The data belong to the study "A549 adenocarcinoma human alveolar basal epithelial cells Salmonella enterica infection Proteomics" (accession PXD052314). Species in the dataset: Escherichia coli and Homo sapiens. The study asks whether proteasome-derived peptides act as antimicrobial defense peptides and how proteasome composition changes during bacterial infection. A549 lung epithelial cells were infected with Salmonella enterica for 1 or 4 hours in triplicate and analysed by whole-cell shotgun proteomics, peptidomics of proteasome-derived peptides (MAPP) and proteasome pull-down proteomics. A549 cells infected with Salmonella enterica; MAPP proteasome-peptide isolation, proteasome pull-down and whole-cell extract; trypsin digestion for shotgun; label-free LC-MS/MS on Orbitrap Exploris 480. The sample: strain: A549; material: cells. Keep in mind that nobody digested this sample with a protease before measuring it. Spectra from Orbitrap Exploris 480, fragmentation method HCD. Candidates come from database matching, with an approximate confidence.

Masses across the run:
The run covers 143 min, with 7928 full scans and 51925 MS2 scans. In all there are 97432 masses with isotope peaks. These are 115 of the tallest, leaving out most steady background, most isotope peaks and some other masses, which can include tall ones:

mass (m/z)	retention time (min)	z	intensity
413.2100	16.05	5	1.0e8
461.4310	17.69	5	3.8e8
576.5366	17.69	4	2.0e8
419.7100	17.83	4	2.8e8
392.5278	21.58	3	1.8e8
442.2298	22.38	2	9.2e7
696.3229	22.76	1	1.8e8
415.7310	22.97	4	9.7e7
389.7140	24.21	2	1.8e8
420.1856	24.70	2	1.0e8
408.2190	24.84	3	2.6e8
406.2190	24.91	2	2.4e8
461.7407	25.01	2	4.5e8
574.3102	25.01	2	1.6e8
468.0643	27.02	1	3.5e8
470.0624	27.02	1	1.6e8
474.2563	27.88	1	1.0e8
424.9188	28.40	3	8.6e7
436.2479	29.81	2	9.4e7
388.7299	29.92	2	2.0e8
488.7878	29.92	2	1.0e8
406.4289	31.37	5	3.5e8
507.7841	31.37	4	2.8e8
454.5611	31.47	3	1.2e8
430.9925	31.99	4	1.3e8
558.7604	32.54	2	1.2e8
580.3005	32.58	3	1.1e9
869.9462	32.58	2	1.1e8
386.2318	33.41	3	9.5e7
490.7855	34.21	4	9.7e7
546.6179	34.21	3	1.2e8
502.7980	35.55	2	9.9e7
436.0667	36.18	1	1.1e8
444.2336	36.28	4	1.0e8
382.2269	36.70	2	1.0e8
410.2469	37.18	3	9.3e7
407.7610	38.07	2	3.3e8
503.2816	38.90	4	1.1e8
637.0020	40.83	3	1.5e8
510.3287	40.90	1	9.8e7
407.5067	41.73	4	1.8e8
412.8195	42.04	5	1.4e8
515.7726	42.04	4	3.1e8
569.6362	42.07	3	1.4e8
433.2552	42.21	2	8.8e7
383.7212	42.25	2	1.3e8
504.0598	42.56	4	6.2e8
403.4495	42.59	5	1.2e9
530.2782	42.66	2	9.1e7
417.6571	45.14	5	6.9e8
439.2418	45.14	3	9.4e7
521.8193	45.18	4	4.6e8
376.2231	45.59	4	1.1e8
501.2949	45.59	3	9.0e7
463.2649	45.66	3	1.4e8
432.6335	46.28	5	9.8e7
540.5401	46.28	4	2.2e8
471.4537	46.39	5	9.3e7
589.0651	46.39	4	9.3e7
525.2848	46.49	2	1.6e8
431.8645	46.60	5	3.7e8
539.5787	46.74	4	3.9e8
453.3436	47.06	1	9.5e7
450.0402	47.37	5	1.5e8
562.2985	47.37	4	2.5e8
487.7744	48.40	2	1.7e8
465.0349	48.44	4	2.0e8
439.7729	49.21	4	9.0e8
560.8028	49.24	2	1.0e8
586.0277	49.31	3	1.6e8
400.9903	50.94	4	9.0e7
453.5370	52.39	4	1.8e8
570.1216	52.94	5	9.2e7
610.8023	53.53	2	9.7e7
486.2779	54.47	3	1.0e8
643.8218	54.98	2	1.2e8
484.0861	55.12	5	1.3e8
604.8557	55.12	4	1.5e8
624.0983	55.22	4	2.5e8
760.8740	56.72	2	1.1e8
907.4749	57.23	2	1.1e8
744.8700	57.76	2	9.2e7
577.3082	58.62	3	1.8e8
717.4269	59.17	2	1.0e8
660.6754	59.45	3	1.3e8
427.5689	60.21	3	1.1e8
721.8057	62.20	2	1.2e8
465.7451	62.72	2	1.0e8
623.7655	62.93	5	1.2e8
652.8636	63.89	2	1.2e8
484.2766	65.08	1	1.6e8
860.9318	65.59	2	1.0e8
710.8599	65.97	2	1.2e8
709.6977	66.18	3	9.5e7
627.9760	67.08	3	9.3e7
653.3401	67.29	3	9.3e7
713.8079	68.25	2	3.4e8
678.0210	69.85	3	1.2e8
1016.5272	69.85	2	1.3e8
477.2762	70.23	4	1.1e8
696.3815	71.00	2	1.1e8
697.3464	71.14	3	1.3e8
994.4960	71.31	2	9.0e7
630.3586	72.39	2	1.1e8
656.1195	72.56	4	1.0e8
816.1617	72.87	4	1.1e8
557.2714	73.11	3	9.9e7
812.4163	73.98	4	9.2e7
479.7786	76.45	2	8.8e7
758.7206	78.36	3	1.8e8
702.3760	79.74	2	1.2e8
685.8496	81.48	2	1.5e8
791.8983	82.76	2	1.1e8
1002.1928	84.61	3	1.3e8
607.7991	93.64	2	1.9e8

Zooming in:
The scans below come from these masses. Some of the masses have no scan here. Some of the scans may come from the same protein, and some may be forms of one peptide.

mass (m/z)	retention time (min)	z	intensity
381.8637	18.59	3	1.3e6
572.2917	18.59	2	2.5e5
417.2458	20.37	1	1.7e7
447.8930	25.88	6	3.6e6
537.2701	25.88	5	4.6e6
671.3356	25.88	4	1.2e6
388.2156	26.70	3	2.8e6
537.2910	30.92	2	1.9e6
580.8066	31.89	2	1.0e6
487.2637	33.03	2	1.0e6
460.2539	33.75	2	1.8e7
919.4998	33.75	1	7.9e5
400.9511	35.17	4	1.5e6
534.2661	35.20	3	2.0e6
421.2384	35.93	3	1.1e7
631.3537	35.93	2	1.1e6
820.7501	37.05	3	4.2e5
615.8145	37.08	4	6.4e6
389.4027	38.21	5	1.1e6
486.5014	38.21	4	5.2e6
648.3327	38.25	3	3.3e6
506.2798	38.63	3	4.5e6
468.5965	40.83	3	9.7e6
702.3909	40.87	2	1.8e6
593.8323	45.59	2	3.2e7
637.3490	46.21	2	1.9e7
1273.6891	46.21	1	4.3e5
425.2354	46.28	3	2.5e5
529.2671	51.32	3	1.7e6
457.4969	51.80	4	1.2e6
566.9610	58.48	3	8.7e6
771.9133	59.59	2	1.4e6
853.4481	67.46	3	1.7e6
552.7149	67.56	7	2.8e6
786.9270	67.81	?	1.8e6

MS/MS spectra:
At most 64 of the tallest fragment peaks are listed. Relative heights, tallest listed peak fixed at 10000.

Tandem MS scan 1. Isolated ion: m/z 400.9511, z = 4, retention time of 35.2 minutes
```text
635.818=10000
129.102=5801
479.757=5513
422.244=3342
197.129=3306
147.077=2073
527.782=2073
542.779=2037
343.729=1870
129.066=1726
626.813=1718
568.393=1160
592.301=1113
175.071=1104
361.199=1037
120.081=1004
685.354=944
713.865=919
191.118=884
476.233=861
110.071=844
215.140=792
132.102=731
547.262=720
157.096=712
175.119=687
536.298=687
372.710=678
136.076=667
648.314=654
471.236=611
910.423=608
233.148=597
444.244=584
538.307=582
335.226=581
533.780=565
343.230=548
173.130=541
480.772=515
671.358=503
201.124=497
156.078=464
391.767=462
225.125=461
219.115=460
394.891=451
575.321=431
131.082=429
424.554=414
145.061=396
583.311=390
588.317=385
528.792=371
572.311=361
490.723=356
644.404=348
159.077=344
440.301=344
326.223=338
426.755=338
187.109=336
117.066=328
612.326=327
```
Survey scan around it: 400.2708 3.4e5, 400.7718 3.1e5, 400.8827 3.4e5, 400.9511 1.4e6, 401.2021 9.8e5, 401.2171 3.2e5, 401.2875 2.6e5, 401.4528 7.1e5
Best candidate: SSGVSEIRHTADRW 99%
Fragment ions:
m/z 110.071: immonium H
m/z 147.077: a2
m/z 175.071: b2
m/z 361.199: y2
m/z 471.236: y7 2+
m/z 527.782: y8 2+
m/z 536.298: int(EIRH)
m/z 547.262: y4
m/z 592.301: y9 2+
m/z 626.813: y10-H2O 2+
m/z 635.818: y10 2+
m/z 648.314: y5
m/z 685.354: y11 2+
m/z 713.865: y12 2+

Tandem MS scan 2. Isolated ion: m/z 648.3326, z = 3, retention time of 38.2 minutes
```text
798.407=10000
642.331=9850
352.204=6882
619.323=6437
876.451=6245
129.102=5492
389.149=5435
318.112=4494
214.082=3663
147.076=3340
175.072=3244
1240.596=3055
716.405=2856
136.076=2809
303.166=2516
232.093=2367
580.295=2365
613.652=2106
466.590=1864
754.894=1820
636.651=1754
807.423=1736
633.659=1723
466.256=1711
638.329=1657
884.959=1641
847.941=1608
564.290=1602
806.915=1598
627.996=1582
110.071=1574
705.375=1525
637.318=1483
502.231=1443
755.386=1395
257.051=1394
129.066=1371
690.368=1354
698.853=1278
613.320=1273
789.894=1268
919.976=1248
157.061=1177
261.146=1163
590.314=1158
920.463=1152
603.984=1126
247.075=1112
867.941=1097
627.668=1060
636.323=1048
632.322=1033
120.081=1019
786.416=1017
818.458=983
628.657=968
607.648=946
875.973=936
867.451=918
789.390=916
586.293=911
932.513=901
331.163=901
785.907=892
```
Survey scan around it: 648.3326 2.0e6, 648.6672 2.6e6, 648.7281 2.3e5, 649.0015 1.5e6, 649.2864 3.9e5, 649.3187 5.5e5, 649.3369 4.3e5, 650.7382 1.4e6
Compared with scan 1, the neutral mass is about 342.20 Da heavier. Shared peaks include scan 1's b2. Shifted by that mass, divided by the ion's charge: that scan's y7 2+ to 642.331 (y10 2+ here), y10 2+ to 806.915 (y13 2+ here), y12 2+ to 884.959 (y15 2+ here).
Best candidate: SSGVSEIRHTADRWRVS 90%
Fragment ions:
m/z 110.071: immonium H
m/z 147.076: a2
m/z 157.061: b2-H2O
m/z 175.072: b2
m/z 214.082: b3-H2O
m/z 232.093: b3
m/z 303.166: a4
m/z 331.163: b4
m/z 352.204: y5 2+
m/z 466.256: int(RHTA)
m/z 564.290: y9 2+
m/z 590.314: y15 3+
m/z 619.323: y16 3+
m/z 642.331: y10 2+
m/z 690.368: y11-NH3 2+
m/z 698.853: b13 2+
m/z 754.894: y12-NH3 2+
m/z 798.407: b8-H2O
m/z 806.915: y13 2+
m/z 807.423: y13 2+ isotope
m/z 847.941: y14-NH3 2+
m/z 875.973: y15-H2O 2+
m/z 876.451: y15-NH3 2+
m/z 884.959: y15 2+
m/z 919.976: y16-NH3 2+
m/z 1240.596: b12

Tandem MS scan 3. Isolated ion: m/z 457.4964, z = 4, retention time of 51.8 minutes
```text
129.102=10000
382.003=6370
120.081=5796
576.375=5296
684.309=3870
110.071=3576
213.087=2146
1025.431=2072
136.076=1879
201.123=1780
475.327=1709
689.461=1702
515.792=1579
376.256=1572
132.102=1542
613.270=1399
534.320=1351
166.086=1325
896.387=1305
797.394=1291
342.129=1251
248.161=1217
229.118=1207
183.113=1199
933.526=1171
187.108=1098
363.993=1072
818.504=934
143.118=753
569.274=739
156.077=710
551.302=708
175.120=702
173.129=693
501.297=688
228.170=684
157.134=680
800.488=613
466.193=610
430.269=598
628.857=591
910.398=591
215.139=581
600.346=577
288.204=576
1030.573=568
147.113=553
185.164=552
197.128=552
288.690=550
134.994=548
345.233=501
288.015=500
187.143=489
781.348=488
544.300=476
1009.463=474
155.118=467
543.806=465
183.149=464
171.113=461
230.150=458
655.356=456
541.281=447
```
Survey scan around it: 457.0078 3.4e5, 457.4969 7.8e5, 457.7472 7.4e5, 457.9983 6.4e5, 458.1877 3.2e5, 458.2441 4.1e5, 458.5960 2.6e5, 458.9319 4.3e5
Best candidate: LDVNHFAPDELTVKTK 99%
Fragment ions:
m/z 110.071: immonium H
m/z 120.081: immonium F
m/z 129.102: y1-H2O
m/z 147.113: y1
m/z 201.123: a2
m/z 229.118: b2
m/z 230.150: y2-H2O
m/z 248.161: y2
m/z 288.690: y5 2+
m/z 342.129: int(PDE)
m/z 345.233: y6 2+
m/z 376.256: y3
m/z 430.269: int(TVKT)
m/z 475.327: y4
m/z 515.792: y9 2+
m/z 576.375: y5
m/z 689.461: y6
m/z 797.394: b7
m/z 800.488: y7-H2O
m/z 818.504: y7
m/z 933.526: y8
m/z 1009.463: b9
m/z 1030.573: y9

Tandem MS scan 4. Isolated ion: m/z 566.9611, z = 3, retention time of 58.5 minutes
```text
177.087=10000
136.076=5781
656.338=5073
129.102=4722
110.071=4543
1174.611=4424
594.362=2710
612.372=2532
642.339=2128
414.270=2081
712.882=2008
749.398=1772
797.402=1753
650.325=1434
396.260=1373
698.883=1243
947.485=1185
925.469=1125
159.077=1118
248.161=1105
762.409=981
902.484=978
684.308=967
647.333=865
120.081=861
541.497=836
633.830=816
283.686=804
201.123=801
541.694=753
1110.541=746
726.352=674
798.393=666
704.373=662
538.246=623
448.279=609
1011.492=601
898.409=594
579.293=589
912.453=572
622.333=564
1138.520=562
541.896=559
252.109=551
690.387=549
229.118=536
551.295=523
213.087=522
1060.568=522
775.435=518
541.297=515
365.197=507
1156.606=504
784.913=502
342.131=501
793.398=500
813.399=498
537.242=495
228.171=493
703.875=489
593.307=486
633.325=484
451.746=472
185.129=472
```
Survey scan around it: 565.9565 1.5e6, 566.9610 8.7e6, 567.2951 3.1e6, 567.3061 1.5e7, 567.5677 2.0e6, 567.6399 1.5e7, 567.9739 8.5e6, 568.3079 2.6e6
Relative to scan 3, the neutral mass is about 128.10 Da lighter. Recurring here: scan 3's b2 and b7. Shifted by that mass, divided by the ion's charge: that scan's y3 to 248.161 (y2 here), y5 to 448.279 (y4 here), y9 to 902.484 (y8 here), y9 2+ to 451.746 (y8 2+ here).
Best candidate: LDVNHFAPDELTVKT 99%
Fragment ions:
m/z 110.071: immonium H
m/z 120.081: immonium F
m/z 201.123: a2
m/z 229.118: b2
m/z 248.161: y2
m/z 448.279: y4
m/z 451.746: y8 2+
m/z 551.295: a5
m/z 579.293: b5
m/z 726.352: b6
m/z 793.398: y14 2+
m/z 797.402: b7
m/z 902.484: y8
m/z 1138.520: b10
Apparently also in the isolation window: KLATPTYGDLNHLVSA, 3+, precursor 567.31. Ions: y2 177.087, b4 414.270, b6 612.372, b7 775.435, y9 925.469, b9 947.485, b10 1060.568, b11 1174.611

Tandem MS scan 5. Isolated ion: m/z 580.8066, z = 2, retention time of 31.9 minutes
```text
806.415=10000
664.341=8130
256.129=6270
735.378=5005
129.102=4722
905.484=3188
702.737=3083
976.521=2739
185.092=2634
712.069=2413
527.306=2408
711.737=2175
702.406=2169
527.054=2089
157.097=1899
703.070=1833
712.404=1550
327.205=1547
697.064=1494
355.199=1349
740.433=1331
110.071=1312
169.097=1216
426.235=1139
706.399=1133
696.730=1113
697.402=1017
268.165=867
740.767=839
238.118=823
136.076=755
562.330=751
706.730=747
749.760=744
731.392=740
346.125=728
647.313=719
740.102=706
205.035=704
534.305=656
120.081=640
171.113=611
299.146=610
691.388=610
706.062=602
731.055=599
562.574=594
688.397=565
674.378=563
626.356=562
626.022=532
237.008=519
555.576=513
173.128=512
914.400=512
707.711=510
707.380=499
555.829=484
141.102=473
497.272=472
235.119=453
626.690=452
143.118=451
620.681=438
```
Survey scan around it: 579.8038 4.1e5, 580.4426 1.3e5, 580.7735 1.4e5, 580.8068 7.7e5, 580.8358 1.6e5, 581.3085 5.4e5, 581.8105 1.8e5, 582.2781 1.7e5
Best candidate: SPAVAAPAYSRA 90%
Fragment ions:
m/z 136.076: immonium Y
m/z 141.102: int(PA-CO)
m/z 143.118: int(AV-CO)
m/z 157.097: a2
m/z 169.097: int(PA)
m/z 171.113: int(AV)
m/z 185.092: b2
m/z 238.118: b3-H2O
m/z 256.129: b3
m/z 268.165: int(PAV)
m/z 327.205: a4
m/z 355.199: b4
m/z 426.235: b5
m/z 497.272: b6
m/z 647.313: y6-NH3
m/z 664.341: y6
m/z 735.378: y7
m/z 806.415: y8
m/z 905.484: y9
m/z 976.521: y10

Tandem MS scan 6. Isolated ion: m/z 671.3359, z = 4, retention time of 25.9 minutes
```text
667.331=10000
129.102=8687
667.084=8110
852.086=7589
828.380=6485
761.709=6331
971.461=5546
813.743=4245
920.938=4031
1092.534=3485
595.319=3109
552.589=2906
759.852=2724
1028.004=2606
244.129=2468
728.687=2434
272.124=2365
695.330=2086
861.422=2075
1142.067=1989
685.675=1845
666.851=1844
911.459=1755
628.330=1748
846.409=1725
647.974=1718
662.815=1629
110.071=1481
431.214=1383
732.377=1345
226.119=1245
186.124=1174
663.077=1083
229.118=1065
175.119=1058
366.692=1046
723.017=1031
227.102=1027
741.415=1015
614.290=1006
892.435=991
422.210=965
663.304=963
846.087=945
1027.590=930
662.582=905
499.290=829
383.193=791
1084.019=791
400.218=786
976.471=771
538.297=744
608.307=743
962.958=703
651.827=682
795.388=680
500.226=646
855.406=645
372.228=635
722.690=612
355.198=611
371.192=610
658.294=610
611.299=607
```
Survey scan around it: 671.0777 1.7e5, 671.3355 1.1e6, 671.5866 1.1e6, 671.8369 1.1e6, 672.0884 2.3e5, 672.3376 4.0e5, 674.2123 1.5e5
Best candidate: KDGVVEITGKHEERQDEHGYISR 99%
Fragment ions:
m/z 110.071: immonium H
m/z 175.119: y1
m/z 186.124: int(GK)
m/z 226.119: b2-H2O
m/z 227.102: b2-NH3
m/z 229.118: int(VE)
m/z 244.129: b2
m/z 272.124: int(DGV)
m/z 366.692: y6 2+
m/z 371.192: int(DGVV)
m/z 383.193: b4-NH3
m/z 400.218: b4
m/z 422.210: y7-H2O 2+
m/z 431.214: y7 2+
m/z 499.290: b5
m/z 538.297: y4
m/z 552.589: y13 3+
m/z 595.319: y5
m/z 611.299: b6-NH3
m/z 614.290: y15 3+
m/z 628.330: b6
m/z 647.974: y16 3+
m/z 667.084: prec-NH3 4+
m/z 667.331: prec-NH3 4+ isotope
m/z 685.675: y17 3+
m/z 695.330: y11 2+
m/z 728.687: y18 3+
m/z 732.377: y6
m/z 741.415: b7
m/z 759.852: y12 2+
m/z 761.709: y19 3+
m/z 813.743: y21 3+
m/z 828.380: y13 2+
m/z 852.086: y22 3+
m/z 861.422: y7
m/z 892.435: y14 2+
m/z 911.459: b16 2+
m/z 920.938: y15 2+
m/z 962.958: y16-NH3 2+
m/z 971.461: y16 2+
m/z 1028.004: y17 2+
m/z 1084.019: y18-NH3 2+
m/z 1092.534: y18 2+
m/z 1142.067: y19 2+

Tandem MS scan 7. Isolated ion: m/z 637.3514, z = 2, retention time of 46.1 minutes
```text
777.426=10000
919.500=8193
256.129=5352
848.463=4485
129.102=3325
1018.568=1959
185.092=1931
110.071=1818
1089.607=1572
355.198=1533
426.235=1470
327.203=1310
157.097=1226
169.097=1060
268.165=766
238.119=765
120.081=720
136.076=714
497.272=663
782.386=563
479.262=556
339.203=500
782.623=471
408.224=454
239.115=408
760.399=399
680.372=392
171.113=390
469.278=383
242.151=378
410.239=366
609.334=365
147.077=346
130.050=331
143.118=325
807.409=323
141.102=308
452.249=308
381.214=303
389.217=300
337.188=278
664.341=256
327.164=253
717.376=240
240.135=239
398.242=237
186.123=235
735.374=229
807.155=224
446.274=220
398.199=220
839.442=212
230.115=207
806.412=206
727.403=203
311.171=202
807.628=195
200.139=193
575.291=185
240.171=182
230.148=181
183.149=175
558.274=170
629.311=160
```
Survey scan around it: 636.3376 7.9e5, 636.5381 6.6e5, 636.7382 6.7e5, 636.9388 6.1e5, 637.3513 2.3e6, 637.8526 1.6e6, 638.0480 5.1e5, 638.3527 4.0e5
Against scan 5, the neutral mass is about 113.09 Da heavier. Shared peaks include that scan's b2, b3, b4, b5 and b6. Moved by the same mass: that scan's y6 to 777.426 (y7 here), y7 to 848.463 (y8 here), y8 to 919.500 (y9 here), y9 to 1018.568 (y10 here), y10 to 1089.607 (y11 here).
Best candidate: SPAVAAPAYSRAL 98%
Fragment ions:
m/z 136.076: immonium Y
m/z 141.102: int(PA-CO)
m/z 143.118: int(AV-CO)
m/z 157.097: a2
m/z 169.097: int(PA)
m/z 171.113: int(AV)
m/z 185.092: b2
m/z 238.119: b3-H2O
m/z 240.135: int(AAP)
m/z 242.151: int(AVA)
m/z 256.129: b3
m/z 268.165: int(PAV)
m/z 311.171: int(AAPA)
m/z 327.203: a4
m/z 337.188: b4-H2O
m/z 339.203: int(PAVA)
m/z 355.198: b4
m/z 389.217: y7 2+
m/z 398.242: a5
m/z 408.224: b5-H2O
m/z 410.239: int(PAVAA)
m/z 426.235: b5
m/z 446.274: y4
m/z 469.278: a6
m/z 479.262: b6-H2O
m/z 497.272: b6
m/z 575.291: int(PAYSR)
m/z 609.334: y5
m/z 680.372: y6
m/z 760.399: y7-NH3
m/z 777.426: y7
m/z 848.463: y8
m/z 919.500: y9
m/z 1018.568: y10
m/z 1089.607: y11

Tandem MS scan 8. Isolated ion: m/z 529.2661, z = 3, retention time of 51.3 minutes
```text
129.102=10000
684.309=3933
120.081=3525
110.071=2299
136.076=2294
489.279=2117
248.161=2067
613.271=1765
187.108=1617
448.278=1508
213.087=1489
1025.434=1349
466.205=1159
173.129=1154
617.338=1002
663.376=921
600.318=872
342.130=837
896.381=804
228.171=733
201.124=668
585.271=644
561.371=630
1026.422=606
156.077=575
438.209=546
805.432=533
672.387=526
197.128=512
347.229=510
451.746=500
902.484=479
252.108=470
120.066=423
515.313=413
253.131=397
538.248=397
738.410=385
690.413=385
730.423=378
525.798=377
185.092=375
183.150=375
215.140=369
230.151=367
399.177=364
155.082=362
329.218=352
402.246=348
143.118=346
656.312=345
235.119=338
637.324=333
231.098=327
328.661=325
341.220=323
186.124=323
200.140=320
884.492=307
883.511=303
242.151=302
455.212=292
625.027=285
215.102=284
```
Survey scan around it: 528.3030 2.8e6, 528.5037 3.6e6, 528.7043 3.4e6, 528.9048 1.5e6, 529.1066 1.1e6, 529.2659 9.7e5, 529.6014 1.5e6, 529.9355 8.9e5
Compared with scan 4, this peptide measures about 113.08 Da lighter. Shared peaks include scan 4's y2, y4, y8 and y8 2+. Moved by the same mass: that scan's b5 to 466.205 (b4 here), b6 to 613.271 (b5 here), b7 to 684.309 (b6 here), b10 to 1025.434 (b9 here).
Best candidate: DVNHFAPDELTVKT 99%
Fragment ions:
m/z 110.071: immonium H
m/z 120.066: y1
m/z 120.081: immonium F
m/z 173.129: int(TV-CO)
m/z 185.092: int(PD-CO)
m/z 187.108: a2
m/z 197.128: int(LT-H2O)
m/z 201.124: int(TV)
m/z 213.087: int(PD)
m/z 215.102: b2
m/z 215.140: int(LT)
m/z 228.171: int(VK)
m/z 230.151: y2-H2O
m/z 248.161: y2
m/z 252.108: int(NH)
m/z 329.218: y3-H2O
m/z 342.130: int(PDE)
m/z 347.229: y3
m/z 399.177: int(NHF)
m/z 438.209: a4
m/z 448.278: y4
m/z 451.746: y8 2+
m/z 455.212: int(PDEL)
m/z 466.205: b4
m/z 613.271: b5
m/z 656.312: a6
m/z 672.387: y6-H2O
m/z 684.309: b6
m/z 805.432: y7
m/z 902.484: y8
m/z 1025.434: b9

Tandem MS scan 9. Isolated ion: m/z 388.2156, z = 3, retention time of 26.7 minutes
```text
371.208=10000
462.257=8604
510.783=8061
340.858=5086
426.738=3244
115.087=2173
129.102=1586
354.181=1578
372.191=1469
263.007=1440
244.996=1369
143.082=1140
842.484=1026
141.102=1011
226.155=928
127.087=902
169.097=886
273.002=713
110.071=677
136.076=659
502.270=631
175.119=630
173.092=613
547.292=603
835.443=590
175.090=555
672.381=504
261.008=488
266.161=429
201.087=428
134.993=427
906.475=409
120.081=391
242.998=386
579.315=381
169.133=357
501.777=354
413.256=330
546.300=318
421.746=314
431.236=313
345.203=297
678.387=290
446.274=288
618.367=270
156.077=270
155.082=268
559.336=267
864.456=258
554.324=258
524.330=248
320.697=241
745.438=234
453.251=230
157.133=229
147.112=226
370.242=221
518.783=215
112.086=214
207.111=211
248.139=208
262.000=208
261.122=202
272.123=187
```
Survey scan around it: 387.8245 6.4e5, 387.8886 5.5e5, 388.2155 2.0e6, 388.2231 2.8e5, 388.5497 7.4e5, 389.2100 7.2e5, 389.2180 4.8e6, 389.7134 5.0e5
Best candidate: AAPAYSRALSR 99%
Fragment ions:
m/z 112.086: immonium R-NH3
m/z 115.087: a2
m/z 136.076: immonium Y
m/z 141.102: int(AP-CO)
m/z 143.082: b2
m/z 169.097: int(AP)
m/z 175.119: y1
m/z 340.858: y9 3+
m/z 345.203: y6 2+
m/z 426.738: y7 2+
m/z 446.274: y4
m/z 453.251: y8-H2O 2+
m/z 462.257: y8 2+
m/z 501.777: y9-H2O 2+
m/z 502.270: y9-NH3 2+
m/z 510.783: y9 2+
m/z 546.300: y10 2+
m/z 672.381: y6-NH3
m/z 835.443: y7-NH3
m/z 906.475: y8-NH3

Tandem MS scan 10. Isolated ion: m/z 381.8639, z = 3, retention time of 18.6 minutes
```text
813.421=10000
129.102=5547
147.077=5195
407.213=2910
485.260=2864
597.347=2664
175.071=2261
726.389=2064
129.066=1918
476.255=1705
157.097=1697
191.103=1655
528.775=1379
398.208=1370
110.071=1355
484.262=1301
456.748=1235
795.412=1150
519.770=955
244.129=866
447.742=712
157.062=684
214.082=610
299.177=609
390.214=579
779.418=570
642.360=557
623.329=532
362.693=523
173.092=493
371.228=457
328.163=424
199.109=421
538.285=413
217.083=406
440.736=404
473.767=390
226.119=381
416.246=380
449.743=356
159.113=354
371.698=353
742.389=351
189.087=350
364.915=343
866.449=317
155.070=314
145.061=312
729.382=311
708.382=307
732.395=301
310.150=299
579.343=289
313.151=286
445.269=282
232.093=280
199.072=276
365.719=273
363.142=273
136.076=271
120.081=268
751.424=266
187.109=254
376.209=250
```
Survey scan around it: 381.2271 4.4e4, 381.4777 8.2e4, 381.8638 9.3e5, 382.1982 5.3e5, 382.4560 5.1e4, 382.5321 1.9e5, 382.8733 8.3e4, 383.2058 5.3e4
Relative to scan 1, the neutral mass is about 457.21 Da lighter. Shared peaks include scan 1's b2. Shifted by that mass, divided by the ion's charge: that scan's y5 to 191.103 (y2 here), y8 2+ to 299.177 (y5 2+ here), y10 2+ to 407.213 (y7 2+ here), y11 2+ to 456.748 (y8 2+ here), y12 2+ to 485.260 (y9 2+ here).
Best candidate: SSGVSEIRHTA 99%
Fragment ions:
m/z 110.071: immonium H
m/z 129.102: int(GV-CO)
m/z 145.061: int(SG)
m/z 147.077: a2
m/z 157.062: b2-H2O
m/z 157.097: int(GV)
m/z 159.113: int(VS-CO)
m/z 173.092: y2-H2O
m/z 175.071: b2
m/z 187.109: int(VS)
m/z 189.087: int(SE-CO)
m/z 191.103: y2
m/z 199.072: int(SE-H2O)
m/z 214.082: b3-H2O
m/z 217.083: int(SE)
m/z 226.119: int(SGV-H2O)
m/z 232.093: b3
m/z 244.129: int(SGV)
m/z 299.177: y5 2+
m/z 310.150: y3-H2O
m/z 313.151: b4-H2O
m/z 328.163: y3
m/z 398.208: y7-H2O 2+
m/z 407.213: y7 2+
m/z 447.742: y8-H2O 2+
m/z 456.748: y8 2+
m/z 476.255: y9-H2O 2+
m/z 484.262: y4
m/z 485.260: y9 2+
m/z 519.770: y10-H2O 2+
m/z 528.775: y10 2+
m/z 597.347: y5
m/z 708.382: y6-H2O
m/z 726.389: y6
m/z 795.412: y7-H2O
m/z 813.421: y7

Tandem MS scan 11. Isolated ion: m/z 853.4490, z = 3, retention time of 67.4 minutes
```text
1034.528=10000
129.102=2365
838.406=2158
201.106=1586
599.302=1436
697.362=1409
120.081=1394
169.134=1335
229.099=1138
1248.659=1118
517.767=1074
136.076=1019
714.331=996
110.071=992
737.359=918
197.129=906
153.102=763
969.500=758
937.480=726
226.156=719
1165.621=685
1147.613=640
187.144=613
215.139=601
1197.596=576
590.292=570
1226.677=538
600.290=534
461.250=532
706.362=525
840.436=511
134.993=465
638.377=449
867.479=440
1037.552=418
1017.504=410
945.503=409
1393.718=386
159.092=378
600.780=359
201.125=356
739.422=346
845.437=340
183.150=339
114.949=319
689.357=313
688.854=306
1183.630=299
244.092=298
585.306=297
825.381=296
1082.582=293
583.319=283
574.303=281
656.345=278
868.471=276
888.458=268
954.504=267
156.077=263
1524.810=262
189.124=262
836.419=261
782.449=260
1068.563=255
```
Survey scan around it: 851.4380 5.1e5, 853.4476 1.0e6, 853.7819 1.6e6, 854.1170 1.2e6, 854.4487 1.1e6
Best candidate: PMPKLATQSNEITIPVTFESRAQ 99%
Fragment ions:
m/z 120.081: immonium F
m/z 169.134: int(PV-CO)
m/z 187.144: int(IT-CO)
m/z 197.129: int(PV)
m/z 201.106: a2
m/z 201.125: int(VT)
m/z 215.139: int(IT)
m/z 226.156: int(PK)
m/z 229.099: b2
m/z 244.092: int(NE)
m/z 461.250: y4
m/z 517.767: y9 2+
m/z 574.303: y10 2+
m/z 590.292: y5
m/z 599.302: b11 2+
m/z 638.377: b6
m/z 697.362: b13-H2O 2+
m/z 706.362: b13 2+
m/z 737.359: y6
m/z 739.422: b7
m/z 838.406: y7
m/z 867.479: b8
m/z 937.480: y8
m/z 954.504: b9
m/z 1017.504: y9-NH3
m/z 1034.528: y9
m/z 1068.563: b10
m/z 1147.613: y10
m/z 1165.621: y21 2+
m/z 1197.596: b11
m/z 1248.659: y11
m/z 1393.718: b13-H2O
m/z 1524.810: b14

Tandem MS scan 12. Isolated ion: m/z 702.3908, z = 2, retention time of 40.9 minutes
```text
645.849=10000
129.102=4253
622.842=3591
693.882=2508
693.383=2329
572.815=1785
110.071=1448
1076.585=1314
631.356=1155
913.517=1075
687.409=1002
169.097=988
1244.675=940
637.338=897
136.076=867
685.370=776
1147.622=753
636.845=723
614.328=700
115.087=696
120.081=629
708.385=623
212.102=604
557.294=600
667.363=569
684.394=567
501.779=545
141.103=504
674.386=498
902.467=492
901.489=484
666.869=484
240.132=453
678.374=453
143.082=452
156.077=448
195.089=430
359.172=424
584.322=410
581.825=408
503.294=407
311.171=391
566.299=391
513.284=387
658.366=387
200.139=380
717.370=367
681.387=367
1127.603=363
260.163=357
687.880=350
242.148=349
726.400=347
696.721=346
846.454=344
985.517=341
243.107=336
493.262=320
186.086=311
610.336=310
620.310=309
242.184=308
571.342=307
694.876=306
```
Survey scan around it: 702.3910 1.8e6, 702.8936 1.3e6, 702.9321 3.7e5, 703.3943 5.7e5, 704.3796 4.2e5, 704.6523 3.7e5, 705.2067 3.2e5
Compared with scan 9, this peptide measures about 241.14 Da heavier. Recurring here: that scan's b2. Shifted by that mass, divided by the ion's charge: that scan's y4 to 687.409 (y6 here), y9 2+ to 631.356 (y11 2+ here), y10 2+ to 666.869 (y12 2+ here).
Best candidate: AAPAYSRALSRQL 99%
Fragment ions:
m/z 115.087: a2
m/z 136.076: immonium Y
m/z 141.103: int(AP-CO)
m/z 143.082: b2
m/z 169.097: int(AP)
m/z 240.132: b3
m/z 242.148: y2-H2O
m/z 260.163: y2
m/z 311.171: b4
m/z 503.294: y4
m/z 572.815: b11 2+
m/z 622.842: y11-NH3 2+
m/z 631.356: y11 2+
m/z 636.845: b12 2+
m/z 658.366: y12-NH3 2+
m/z 666.869: y12 2+
m/z 687.409: y6
m/z 693.383: prec-H2O 2+
m/z 693.882: prec-NH3 2+
m/z 717.370: b7
m/z 901.489: b9
m/z 913.517: y8-NH3
m/z 1076.585: y9-NH3
m/z 1127.603: b11-NH3
m/z 1147.622: y10-NH3
m/z 1244.675: y11-NH3

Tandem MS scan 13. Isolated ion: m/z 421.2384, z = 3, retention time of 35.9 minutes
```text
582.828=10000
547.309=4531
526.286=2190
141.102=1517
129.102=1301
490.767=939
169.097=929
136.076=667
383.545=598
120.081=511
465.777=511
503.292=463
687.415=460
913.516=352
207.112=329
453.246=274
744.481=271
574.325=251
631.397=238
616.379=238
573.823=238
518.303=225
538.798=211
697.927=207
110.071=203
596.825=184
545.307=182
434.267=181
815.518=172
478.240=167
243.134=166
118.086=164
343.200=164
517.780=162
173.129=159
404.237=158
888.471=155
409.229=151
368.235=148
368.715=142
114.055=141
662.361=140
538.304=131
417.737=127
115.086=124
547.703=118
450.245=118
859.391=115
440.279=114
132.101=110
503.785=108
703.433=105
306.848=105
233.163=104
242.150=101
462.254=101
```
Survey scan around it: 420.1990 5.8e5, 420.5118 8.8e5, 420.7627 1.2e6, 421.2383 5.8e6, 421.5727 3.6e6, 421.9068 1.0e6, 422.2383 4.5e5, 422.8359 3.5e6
Against scan 12, this peptide measures about 142.07 Da lighter. Shared peaks include scan 12's y4 and y6. Moved by the same mass: that scan's b4 to 169.097 (b2 here).
Best candidate: PAYSRALSRQL 99%
Fragment ions:
m/z 132.101: y1
m/z 136.076: immonium Y
m/z 141.102: a2
m/z 169.097: b2
m/z 242.150: y2-H2O
m/z 243.134: y2-NH3
m/z 465.777: y8 2+
m/z 478.240: int(AYSR)
m/z 503.292: y4
m/z 538.304: y9-H2O 2+
m/z 538.798: y9-NH3 2+
m/z 547.309: y9 2+
m/z 573.823: y10-H2O 2+
m/z 574.325: y10-H2O 2+ isotope
m/z 582.828: y10 2+
m/z 616.379: y5
m/z 687.415: y6
m/z 913.516: y8-NH3

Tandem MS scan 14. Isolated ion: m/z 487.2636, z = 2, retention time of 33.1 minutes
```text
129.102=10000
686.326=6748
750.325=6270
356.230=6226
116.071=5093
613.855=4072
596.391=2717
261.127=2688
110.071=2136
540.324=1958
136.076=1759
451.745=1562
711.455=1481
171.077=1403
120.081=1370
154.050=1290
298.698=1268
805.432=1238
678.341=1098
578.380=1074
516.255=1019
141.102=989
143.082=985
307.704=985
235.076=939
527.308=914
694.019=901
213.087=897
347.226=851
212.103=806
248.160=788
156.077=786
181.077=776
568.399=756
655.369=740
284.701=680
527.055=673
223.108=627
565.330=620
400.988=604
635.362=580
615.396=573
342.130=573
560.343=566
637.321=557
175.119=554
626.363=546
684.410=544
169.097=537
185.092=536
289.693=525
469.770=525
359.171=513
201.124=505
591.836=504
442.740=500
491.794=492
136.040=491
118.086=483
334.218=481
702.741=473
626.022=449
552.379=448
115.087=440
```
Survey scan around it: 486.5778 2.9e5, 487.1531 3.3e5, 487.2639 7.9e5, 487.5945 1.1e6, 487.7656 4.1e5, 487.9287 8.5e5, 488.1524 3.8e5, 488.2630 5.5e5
Relative to scan 8, this peptide measures about 612.26 Da lighter. The peaks in common include scan 8's y2, y3, y7 and y8 2+.
Best candidate: APDELTVKT 90%
Fragment ions:
m/z 141.102: a2
m/z 169.097: b2
m/z 248.160: y2
m/z 347.226: y3
m/z 442.740: y8-H2O 2+
m/z 451.745: y8 2+
m/z 805.432: y7

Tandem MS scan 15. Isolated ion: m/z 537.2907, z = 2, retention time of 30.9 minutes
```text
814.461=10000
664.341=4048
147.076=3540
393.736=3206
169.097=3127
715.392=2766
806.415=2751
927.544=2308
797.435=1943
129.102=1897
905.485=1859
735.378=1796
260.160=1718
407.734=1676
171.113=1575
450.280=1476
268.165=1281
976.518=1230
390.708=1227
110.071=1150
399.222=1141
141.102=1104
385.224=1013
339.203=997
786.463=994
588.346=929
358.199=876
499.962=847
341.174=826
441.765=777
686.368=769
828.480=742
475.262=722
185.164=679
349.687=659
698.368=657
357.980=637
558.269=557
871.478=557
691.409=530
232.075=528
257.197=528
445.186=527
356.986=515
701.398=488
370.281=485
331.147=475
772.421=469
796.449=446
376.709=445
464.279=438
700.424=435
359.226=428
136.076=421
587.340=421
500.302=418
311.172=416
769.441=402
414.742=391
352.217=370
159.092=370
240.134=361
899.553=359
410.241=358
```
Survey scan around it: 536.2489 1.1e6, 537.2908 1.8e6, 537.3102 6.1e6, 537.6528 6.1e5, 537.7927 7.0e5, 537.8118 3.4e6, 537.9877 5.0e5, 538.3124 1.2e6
Against scan 5, this peptide measures about 87.03 Da lighter. The peaks in common include that scan's y6, y7, y8, y9 and y10. Moved by the same mass: that scan's b3 to 169.097 (b2 here), b4 to 268.165 (b3 here), b5 to 339.203 (b4 here), b6 to 410.241 (b5 here).
Best candidate: PAVAAPAYSRA 99%
Fragment ions:
m/z 136.076: immonium Y
m/z 141.102: a2
m/z 169.097: b2
m/z 240.134: int(AAP)
m/z 268.165: b3
m/z 311.172: int(AAPA)
m/z 339.203: b4
m/z 410.241: b5
m/z 664.341: y6
m/z 735.378: y7
m/z 806.415: y8
m/z 905.485: y9
m/z 976.518: y10
Apparently also in the isolation window: KKLNCQVIGA, 2+, precursor 537.31. Ions: y2 147.076, b2 257.197, y3 260.160, b3 370.281, b6 715.392, b7 814.461, b8 927.544

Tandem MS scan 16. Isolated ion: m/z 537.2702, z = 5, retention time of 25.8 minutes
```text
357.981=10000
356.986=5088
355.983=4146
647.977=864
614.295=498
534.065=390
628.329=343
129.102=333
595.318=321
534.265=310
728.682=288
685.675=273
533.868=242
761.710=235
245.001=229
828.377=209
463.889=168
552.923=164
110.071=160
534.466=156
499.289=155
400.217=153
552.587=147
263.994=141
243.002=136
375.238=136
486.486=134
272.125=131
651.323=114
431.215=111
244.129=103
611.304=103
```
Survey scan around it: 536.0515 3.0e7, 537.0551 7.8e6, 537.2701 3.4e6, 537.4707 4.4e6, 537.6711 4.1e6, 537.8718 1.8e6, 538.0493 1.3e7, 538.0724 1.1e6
Same neutral mass as scan 6, at another charge and at about the same time. Recurring here: scan 6's y7 2+, y13 2+, y13 3+, y15 3+, y16 3+, y17 3+, y18 3+ and y19 3+.
Best candidate: KDGVVEITGKHEERQDEHGYISR 99%
Fragment ions:
m/z 110.071: immonium H
m/z 244.129: b2
m/z 375.238: y3
m/z 400.217: b4
m/z 431.215: y7 2+
m/z 463.889: y11 3+
m/z 499.289: b5
m/z 533.868: prec-NH3 5+
m/z 534.065: prec-NH3 5+ isotope
m/z 534.265: prec-NH3 5+ 2nd isotope
m/z 534.466: prec-NH3 5+ 3rd isotope
m/z 552.587: y13 3+
m/z 552.923: y13 3+ isotope
m/z 595.318: y5
m/z 611.304: b6-NH3
m/z 614.295: y15 3+
m/z 628.329: b6
m/z 647.977: y16 3+
m/z 685.675: y17 3+
m/z 728.682: y18 3+
m/z 761.710: y19 3+
m/z 828.377: y13 2+

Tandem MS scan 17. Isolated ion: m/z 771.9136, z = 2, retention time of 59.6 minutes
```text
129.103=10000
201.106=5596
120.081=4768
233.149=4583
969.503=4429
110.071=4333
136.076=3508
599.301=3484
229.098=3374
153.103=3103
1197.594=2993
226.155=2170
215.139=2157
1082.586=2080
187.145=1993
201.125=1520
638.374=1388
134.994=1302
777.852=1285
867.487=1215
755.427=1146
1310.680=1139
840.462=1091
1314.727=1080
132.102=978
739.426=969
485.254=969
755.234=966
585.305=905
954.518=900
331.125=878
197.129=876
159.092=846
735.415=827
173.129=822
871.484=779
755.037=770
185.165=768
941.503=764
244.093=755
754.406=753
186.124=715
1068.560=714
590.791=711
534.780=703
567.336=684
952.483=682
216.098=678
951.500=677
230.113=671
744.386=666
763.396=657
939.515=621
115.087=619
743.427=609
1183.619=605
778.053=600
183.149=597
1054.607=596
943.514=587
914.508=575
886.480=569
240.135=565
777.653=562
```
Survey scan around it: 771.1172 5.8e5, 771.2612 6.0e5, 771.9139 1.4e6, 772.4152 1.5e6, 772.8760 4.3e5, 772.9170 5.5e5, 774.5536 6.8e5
Against scan 11, this peptide measures about 1015.51 Da lighter. The peaks in common include scan 11's b2, b6, b7, b8, b9, b10, b11 and b11 2+. Moved by the same mass: that scan's y10 to 132.102 (y1 here), y11 to 233.149 (y2 here).
Best candidate: PMPKLATQSNEITI 99%
Fragment ions:
m/z 132.102: y1
m/z 201.106: a2
m/z 215.139: y2-H2O
m/z 229.098: b2
m/z 233.149: y2
m/z 331.125: int(SNE)
m/z 534.780: b10 2+
m/z 567.336: b5
m/z 590.791: b11-NH3 2+
m/z 599.301: b11 2+
m/z 638.374: b6
m/z 739.426: b7
m/z 763.396: prec-NH3 2+
m/z 867.487: b8
m/z 954.518: b9
m/z 1068.560: b10
m/z 1197.594: b11
m/z 1310.680: b12
m/z 1314.727: y12

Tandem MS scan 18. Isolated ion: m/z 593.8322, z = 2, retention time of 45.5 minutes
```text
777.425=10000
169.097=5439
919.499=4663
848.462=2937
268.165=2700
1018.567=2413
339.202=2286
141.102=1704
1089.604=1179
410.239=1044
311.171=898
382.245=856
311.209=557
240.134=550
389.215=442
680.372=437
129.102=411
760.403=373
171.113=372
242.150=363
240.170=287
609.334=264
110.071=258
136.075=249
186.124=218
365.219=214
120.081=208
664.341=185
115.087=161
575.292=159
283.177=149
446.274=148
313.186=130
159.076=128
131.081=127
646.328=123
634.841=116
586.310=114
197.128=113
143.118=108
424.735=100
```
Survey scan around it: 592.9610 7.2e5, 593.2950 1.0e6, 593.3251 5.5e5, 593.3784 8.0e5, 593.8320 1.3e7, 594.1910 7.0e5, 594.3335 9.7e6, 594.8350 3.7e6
Compared with scan 7, this peptide measures about 87.04 Da lighter. The peaks in common include that scan's y5, y6, y7, y7 2+, y8, y9, y10 and y11. Moved by the same mass: that scan's b3 to 169.097 (b2 here), b4 to 268.165 (b3 here), b5 to 339.202 (b4 here), b6 to 410.239 (b5 here).
Best candidate: PAVAAPAYSRAL 99%
Fragment ions:
m/z 136.075: immonium Y
m/z 141.102: a2
m/z 143.118: int(AV-CO)
m/z 169.097: b2
m/z 171.113: int(AV)
m/z 240.134: int(AAP)
m/z 240.170: a3
m/z 242.150: int(AVA)
m/z 268.165: b3
m/z 311.171: int(AAPA)
m/z 311.209: a4
m/z 313.186: int(AVAA)
m/z 339.202: b4
m/z 382.245: a5
m/z 389.215: y7 2+
m/z 410.239: b5
m/z 424.735: y8 2+
m/z 446.274: y4
m/z 575.292: int(PAYSR)
m/z 609.334: y5
m/z 646.328: int(PAYSRA)
m/z 680.372: y6
m/z 760.403: y7-NH3
m/z 777.425: y7
m/z 848.462: y8
m/z 919.499: y9
m/z 1018.567: y10
m/z 1089.604: y11

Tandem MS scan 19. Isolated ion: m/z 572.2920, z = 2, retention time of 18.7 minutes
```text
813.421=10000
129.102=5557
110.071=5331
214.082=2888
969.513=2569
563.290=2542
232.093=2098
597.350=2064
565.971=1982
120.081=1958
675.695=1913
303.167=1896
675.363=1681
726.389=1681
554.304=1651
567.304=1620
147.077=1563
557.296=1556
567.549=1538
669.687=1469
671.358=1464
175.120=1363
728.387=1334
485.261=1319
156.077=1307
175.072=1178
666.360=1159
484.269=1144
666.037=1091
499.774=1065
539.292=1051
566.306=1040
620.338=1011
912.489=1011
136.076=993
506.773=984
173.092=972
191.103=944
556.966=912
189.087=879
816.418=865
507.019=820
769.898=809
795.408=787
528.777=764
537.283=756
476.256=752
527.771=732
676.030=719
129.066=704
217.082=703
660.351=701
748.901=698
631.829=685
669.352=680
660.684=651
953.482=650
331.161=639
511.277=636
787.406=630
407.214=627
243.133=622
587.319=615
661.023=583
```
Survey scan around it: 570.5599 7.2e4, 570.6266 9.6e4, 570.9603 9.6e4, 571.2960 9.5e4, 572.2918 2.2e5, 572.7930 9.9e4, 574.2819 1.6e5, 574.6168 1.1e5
Same neutral mass as scan 10, in a different charge state and at about the same time. Recurring here: scan 10's y2, y4, y5, y6, y7, y7 2+, y9 2+ and y10 2+.
Best candidate: SSGVSEIRHTA 99%
Fragment ions:
m/z 110.071: immonium H
m/z 147.077: a2
m/z 173.092: y2-H2O
m/z 175.072: b2
m/z 189.087: int(SE-CO)
m/z 191.103: y2
m/z 214.082: b3-H2O
m/z 217.082: int(SE)
m/z 232.093: b3
m/z 243.133: int(EI)
m/z 303.167: a4
m/z 331.161: b4
m/z 407.214: y7 2+
m/z 476.256: y9-H2O 2+
m/z 484.269: y4
m/z 485.261: y9 2+
m/z 527.771: b10 2+
m/z 528.777: y10 2+
m/z 563.290: prec-H2O 2+
m/z 597.350: y5
m/z 726.389: y6
m/z 795.408: y7-H2O
m/z 813.421: y7
m/z 816.418: b8
m/z 912.489: y8
m/z 953.482: b9
m/z 969.513: y9

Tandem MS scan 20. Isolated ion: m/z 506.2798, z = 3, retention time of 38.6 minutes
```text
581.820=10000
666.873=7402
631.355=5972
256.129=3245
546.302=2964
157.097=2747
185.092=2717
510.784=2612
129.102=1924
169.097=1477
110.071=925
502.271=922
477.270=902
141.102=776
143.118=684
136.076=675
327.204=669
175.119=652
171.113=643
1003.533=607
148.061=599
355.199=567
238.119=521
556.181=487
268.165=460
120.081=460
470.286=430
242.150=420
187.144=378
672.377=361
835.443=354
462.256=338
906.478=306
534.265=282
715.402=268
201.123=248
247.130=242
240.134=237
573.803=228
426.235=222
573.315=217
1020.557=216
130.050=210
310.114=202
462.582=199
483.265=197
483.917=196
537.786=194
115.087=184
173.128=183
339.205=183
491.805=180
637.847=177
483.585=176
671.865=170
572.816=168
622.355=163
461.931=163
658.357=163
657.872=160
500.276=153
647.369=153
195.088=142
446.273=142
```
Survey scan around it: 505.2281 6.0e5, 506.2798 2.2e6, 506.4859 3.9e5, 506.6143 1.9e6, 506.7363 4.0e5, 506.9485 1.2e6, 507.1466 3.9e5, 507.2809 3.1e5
Relative to scan 7, this peptide measures about 243.13 Da heavier. The peaks in common include scan 7's b2, b3, b4 and b5. Moved by the same mass, divided by the ion's charge: scan 7's y7 to 1020.557 (y9 here), y7 2+ to 510.784 (y9 2+ here).
Best candidate: SPAVAAPAYSRALSR 99%
Fragment ions:
m/z 136.076: immonium Y
m/z 141.102: int(PA-CO)
m/z 143.118: int(AV-CO)
m/z 157.097: a2
m/z 169.097: int(PA)
m/z 171.113: int(AV)
m/z 173.128: int(LS-CO)
m/z 175.119: y1
m/z 185.092: b2
m/z 201.123: int(LS)
m/z 238.119: b3-H2O
m/z 240.134: int(AAP)
m/z 242.150: int(AVA)
m/z 256.129: b3
m/z 268.165: int(PAV)
m/z 327.204: a4
m/z 339.205: int(PAVA)
m/z 355.199: b4
m/z 426.235: b5
m/z 446.273: y4
m/z 462.256: y8 2+
m/z 477.270: y14 3+
m/z 500.276: prec-H2O 3+
m/z 502.271: y9-NH3 2+
m/z 510.784: y9 2+
m/z 537.786: y10-NH3 2+
m/z 546.302: y10 2+
m/z 572.816: y11-H2O 2+
m/z 573.315: y11-H2O 2+ isotope
m/z 581.820: y11 2+
m/z 622.355: y12-H2O 2+
m/z 631.355: y12 2+
m/z 657.872: y13-H2O 2+
m/z 658.357: y13-NH3 2+
m/z 666.873: y13 2+
m/z 671.865: b14 2+
m/z 672.377: y6-NH3
m/z 715.402: y14 2+
m/z 835.443: y7-NH3
m/z 906.478: y8-NH3
m/z 1003.533: y9-NH3
m/z 1020.557: y9

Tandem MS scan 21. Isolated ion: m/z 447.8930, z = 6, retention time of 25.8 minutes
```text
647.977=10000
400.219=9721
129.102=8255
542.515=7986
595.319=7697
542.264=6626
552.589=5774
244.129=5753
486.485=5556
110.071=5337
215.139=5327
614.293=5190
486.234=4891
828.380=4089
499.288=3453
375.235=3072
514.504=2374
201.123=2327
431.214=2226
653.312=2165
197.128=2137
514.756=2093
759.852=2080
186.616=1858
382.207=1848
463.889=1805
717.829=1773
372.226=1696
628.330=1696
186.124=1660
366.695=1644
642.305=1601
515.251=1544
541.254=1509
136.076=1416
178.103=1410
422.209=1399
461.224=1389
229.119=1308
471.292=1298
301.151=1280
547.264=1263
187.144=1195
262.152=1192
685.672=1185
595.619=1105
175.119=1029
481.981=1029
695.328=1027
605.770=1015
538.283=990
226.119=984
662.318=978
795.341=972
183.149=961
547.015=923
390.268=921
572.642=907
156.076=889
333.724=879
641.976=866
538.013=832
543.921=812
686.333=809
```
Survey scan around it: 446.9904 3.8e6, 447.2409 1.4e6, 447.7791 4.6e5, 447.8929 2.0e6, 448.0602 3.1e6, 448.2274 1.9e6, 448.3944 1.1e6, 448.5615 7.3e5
Same neutral mass as scan 6, at another charge and at about the same time. Shared peaks include scan 6's y7 2+, y11 2+, y12 2+, y13 2+, y13 3+, y15 3+, y16 3+ and y17 3+.
Best candidate: KDGVVEITGKHEERQDEHGYISR 99%
Fragment ions:
m/z 110.071: immonium H
m/z 136.076: immonium Y
m/z 175.119: y1
m/z 186.124: int(GK)
m/z 187.144: int(IT-CO)
m/z 197.128: int(IT-H2O)
m/z 201.123: int(IS)
m/z 215.139: int(IT)
m/z 226.119: b2-H2O
m/z 229.119: int(VE)
m/z 244.129: b2
m/z 262.152: y2
m/z 301.151: b3
m/z 366.695: y6 2+
m/z 372.226: a4
m/z 375.235: y3
m/z 382.207: b4-H2O
m/z 400.219: b4
m/z 422.209: y7-H2O 2+
m/z 431.214: y7 2+
m/z 463.889: y11 3+
m/z 471.292: a5
m/z 499.288: b5
m/z 552.589: y13 3+
m/z 595.319: y5
m/z 614.293: y15 3+
m/z 628.330: b6
m/z 647.977: y16 3+
m/z 685.672: y17 3+
m/z 695.328: y11 2+
m/z 759.852: y12 2+
m/z 828.380: y13 2+

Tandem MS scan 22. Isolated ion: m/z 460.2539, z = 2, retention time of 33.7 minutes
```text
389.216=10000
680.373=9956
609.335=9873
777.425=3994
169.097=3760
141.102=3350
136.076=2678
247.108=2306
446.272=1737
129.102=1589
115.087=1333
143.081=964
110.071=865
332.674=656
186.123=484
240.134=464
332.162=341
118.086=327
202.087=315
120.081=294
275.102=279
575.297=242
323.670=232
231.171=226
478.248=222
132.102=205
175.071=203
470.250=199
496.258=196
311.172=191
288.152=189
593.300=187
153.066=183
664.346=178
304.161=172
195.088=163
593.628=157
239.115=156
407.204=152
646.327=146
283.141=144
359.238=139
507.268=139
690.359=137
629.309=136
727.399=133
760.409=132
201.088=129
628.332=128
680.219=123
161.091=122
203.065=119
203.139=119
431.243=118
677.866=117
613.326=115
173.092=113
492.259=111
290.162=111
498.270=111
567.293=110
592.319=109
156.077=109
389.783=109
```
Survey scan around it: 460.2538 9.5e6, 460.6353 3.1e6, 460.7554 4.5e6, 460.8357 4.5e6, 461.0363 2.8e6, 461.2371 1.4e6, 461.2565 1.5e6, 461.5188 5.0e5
Against scan 9, this peptide measures about 243.13 Da lighter. Shared peaks include that scan's b2. Moved by the same mass, divided by the ion's charge: scan 9's y4 to 203.139 (y2 here), y9 2+ to 389.216 (y7 2+ here).
Best candidate: AAPAYSRAL 99%
Fragment ions:
m/z 115.087: a2
m/z 132.102: y1
m/z 136.076: immonium Y
m/z 141.102: int(AP-CO)
m/z 143.081: b2
m/z 169.097: int(AP)
m/z 203.139: y2
m/z 240.134: b3
m/z 311.172: b4
m/z 332.162: int(PAY)
m/z 359.238: y3
m/z 389.216: y7 2+
m/z 407.204: int(YSR)
m/z 446.272: y4
m/z 575.297: int(PAYSR)
m/z 609.335: y5
m/z 646.327: int(PAYSRA)
m/z 680.373: y6
m/z 777.425: y7

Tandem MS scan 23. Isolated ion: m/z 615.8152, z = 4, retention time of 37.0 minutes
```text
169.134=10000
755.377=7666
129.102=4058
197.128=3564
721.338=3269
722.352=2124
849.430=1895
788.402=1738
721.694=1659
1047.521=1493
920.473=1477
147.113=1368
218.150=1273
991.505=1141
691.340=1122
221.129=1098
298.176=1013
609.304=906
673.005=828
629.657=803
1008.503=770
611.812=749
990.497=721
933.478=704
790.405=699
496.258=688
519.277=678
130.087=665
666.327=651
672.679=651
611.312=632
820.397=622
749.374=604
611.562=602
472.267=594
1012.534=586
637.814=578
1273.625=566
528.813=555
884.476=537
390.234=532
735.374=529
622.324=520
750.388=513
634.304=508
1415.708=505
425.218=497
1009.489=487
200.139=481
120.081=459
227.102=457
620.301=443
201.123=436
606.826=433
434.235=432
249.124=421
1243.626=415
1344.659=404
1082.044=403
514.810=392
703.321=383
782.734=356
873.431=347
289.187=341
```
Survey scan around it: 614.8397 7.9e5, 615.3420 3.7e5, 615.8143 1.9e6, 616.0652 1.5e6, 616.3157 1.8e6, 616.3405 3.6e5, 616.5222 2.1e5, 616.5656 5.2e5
Best candidate: PVTFESRAQLGGPEAAKSDETAAK 99%
Fragment ions:
m/z 120.081: immonium F
m/z 129.102: y1-H2O
m/z 130.087: y1-NH3
m/z 147.113: y1
m/z 169.134: a2
m/z 197.128: b2
m/z 200.139: y2-H2O
m/z 201.123: y2-NH3
m/z 218.150: y2
m/z 221.129: int(TF-CO)
m/z 227.102: int(PE)
m/z 249.124: int(TF)
m/z 289.187: y3
m/z 298.176: b3
m/z 390.234: y4
m/z 425.218: y8 2+
m/z 496.258: y10 2+
m/z 519.277: y5
m/z 609.304: y12 2+
m/z 611.312: prec-H2O 4+
m/z 611.562: prec-NH3 4+
m/z 611.812: prec-NH3 4+ isotope
m/z 622.324: b12 2+
m/z 629.657: y19 3+
m/z 634.304: y6
m/z 637.814: y13 2+
m/z 666.327: y14 2+
m/z 703.321: y7-H2O
m/z 721.338: y7
m/z 721.694: y21 3+
m/z 735.374: b14 2+
m/z 755.377: y22 3+
m/z 788.402: y23 3+
m/z 849.430: y8
m/z 920.473: y9
m/z 991.505: y10
m/z 1008.503: y20 2+
m/z 1082.044: y21 2+

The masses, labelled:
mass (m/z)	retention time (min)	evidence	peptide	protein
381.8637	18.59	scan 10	SSGVSEIRHTA	HSPB1
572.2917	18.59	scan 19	SSGVSEIRHTA	HSPB1
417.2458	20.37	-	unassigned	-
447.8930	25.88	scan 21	KDGVVEITGKHEERQDEHGYISR	HSPB1
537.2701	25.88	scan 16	KDGVVEITGKHEERQDEHGYISR	HSPB1
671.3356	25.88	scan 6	KDGVVEITGKHEERQDEHGYISR	HSPB1
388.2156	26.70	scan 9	AAPAYSRALSR	HSPB1
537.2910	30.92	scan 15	PAVAAPAYSRA	HSPB1
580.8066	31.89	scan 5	SPAVAAPAYSRA	HSPB1
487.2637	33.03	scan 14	APDELTVKT	HSPB1
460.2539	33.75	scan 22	AAPAYSRAL	HSPB1
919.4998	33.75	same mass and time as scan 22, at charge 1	AAPAYSRAL	HSPB1
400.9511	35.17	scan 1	SSGVSEIRHTADRW	HSPB1
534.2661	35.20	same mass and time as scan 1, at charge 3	SSGVSEIRHTADRW	HSPB1
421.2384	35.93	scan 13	PAYSRALSRQL	HSPB1
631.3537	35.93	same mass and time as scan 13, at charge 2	PAYSRALSRQL	HSPB1
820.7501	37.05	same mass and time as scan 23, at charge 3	PVTFESRAQLGGPEAAKSDETAAK	HSPB1
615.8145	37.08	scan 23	PVTFESRAQLGGPEAAKSDETAAK	HSPB1
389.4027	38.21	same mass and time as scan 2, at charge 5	SSGVSEIRHTADRWRVS	HSPB1
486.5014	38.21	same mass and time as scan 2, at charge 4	SSGVSEIRHTADRWRVS	HSPB1
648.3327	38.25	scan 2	SSGVSEIRHTADRWRVS	HSPB1
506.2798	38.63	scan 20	SPAVAAPAYSRALSR	HSPB1
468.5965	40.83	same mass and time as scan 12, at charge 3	AAPAYSRALSRQL	HSPB1
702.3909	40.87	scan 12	AAPAYSRALSRQL	HSPB1
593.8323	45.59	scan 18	PAVAAPAYSRAL	HSPB1
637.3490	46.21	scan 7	SPAVAAPAYSRAL	HSPB1
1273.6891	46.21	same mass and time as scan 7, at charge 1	SPAVAAPAYSRAL	HSPB1
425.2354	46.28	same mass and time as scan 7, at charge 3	SPAVAAPAYSRAL	HSPB1
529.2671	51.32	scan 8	DVNHFAPDELTVKT	HSPB1
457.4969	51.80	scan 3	LDVNHFAPDELTVKTK	HSPB1
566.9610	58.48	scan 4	LDVNHFAPDELTVKT	HSPB1
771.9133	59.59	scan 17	PMPKLATQSNEITI	HSPB1
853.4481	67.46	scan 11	PMPKLATQSNEITIPVTFESRAQ	HSPB1
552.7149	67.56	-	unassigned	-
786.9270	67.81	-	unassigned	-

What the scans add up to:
- Scans 1, 2, 3, 4, 5, 6, 7, 8, 9, 10, 11, 12, 13, 14, 15, 16, 17, 18, 19, 20, 21, 22 and 23: 20 peptides of Heat shock protein beta-1 (HSPB1, P04792). These scans cover residues 65-136 and 168-205 of its 205 residues.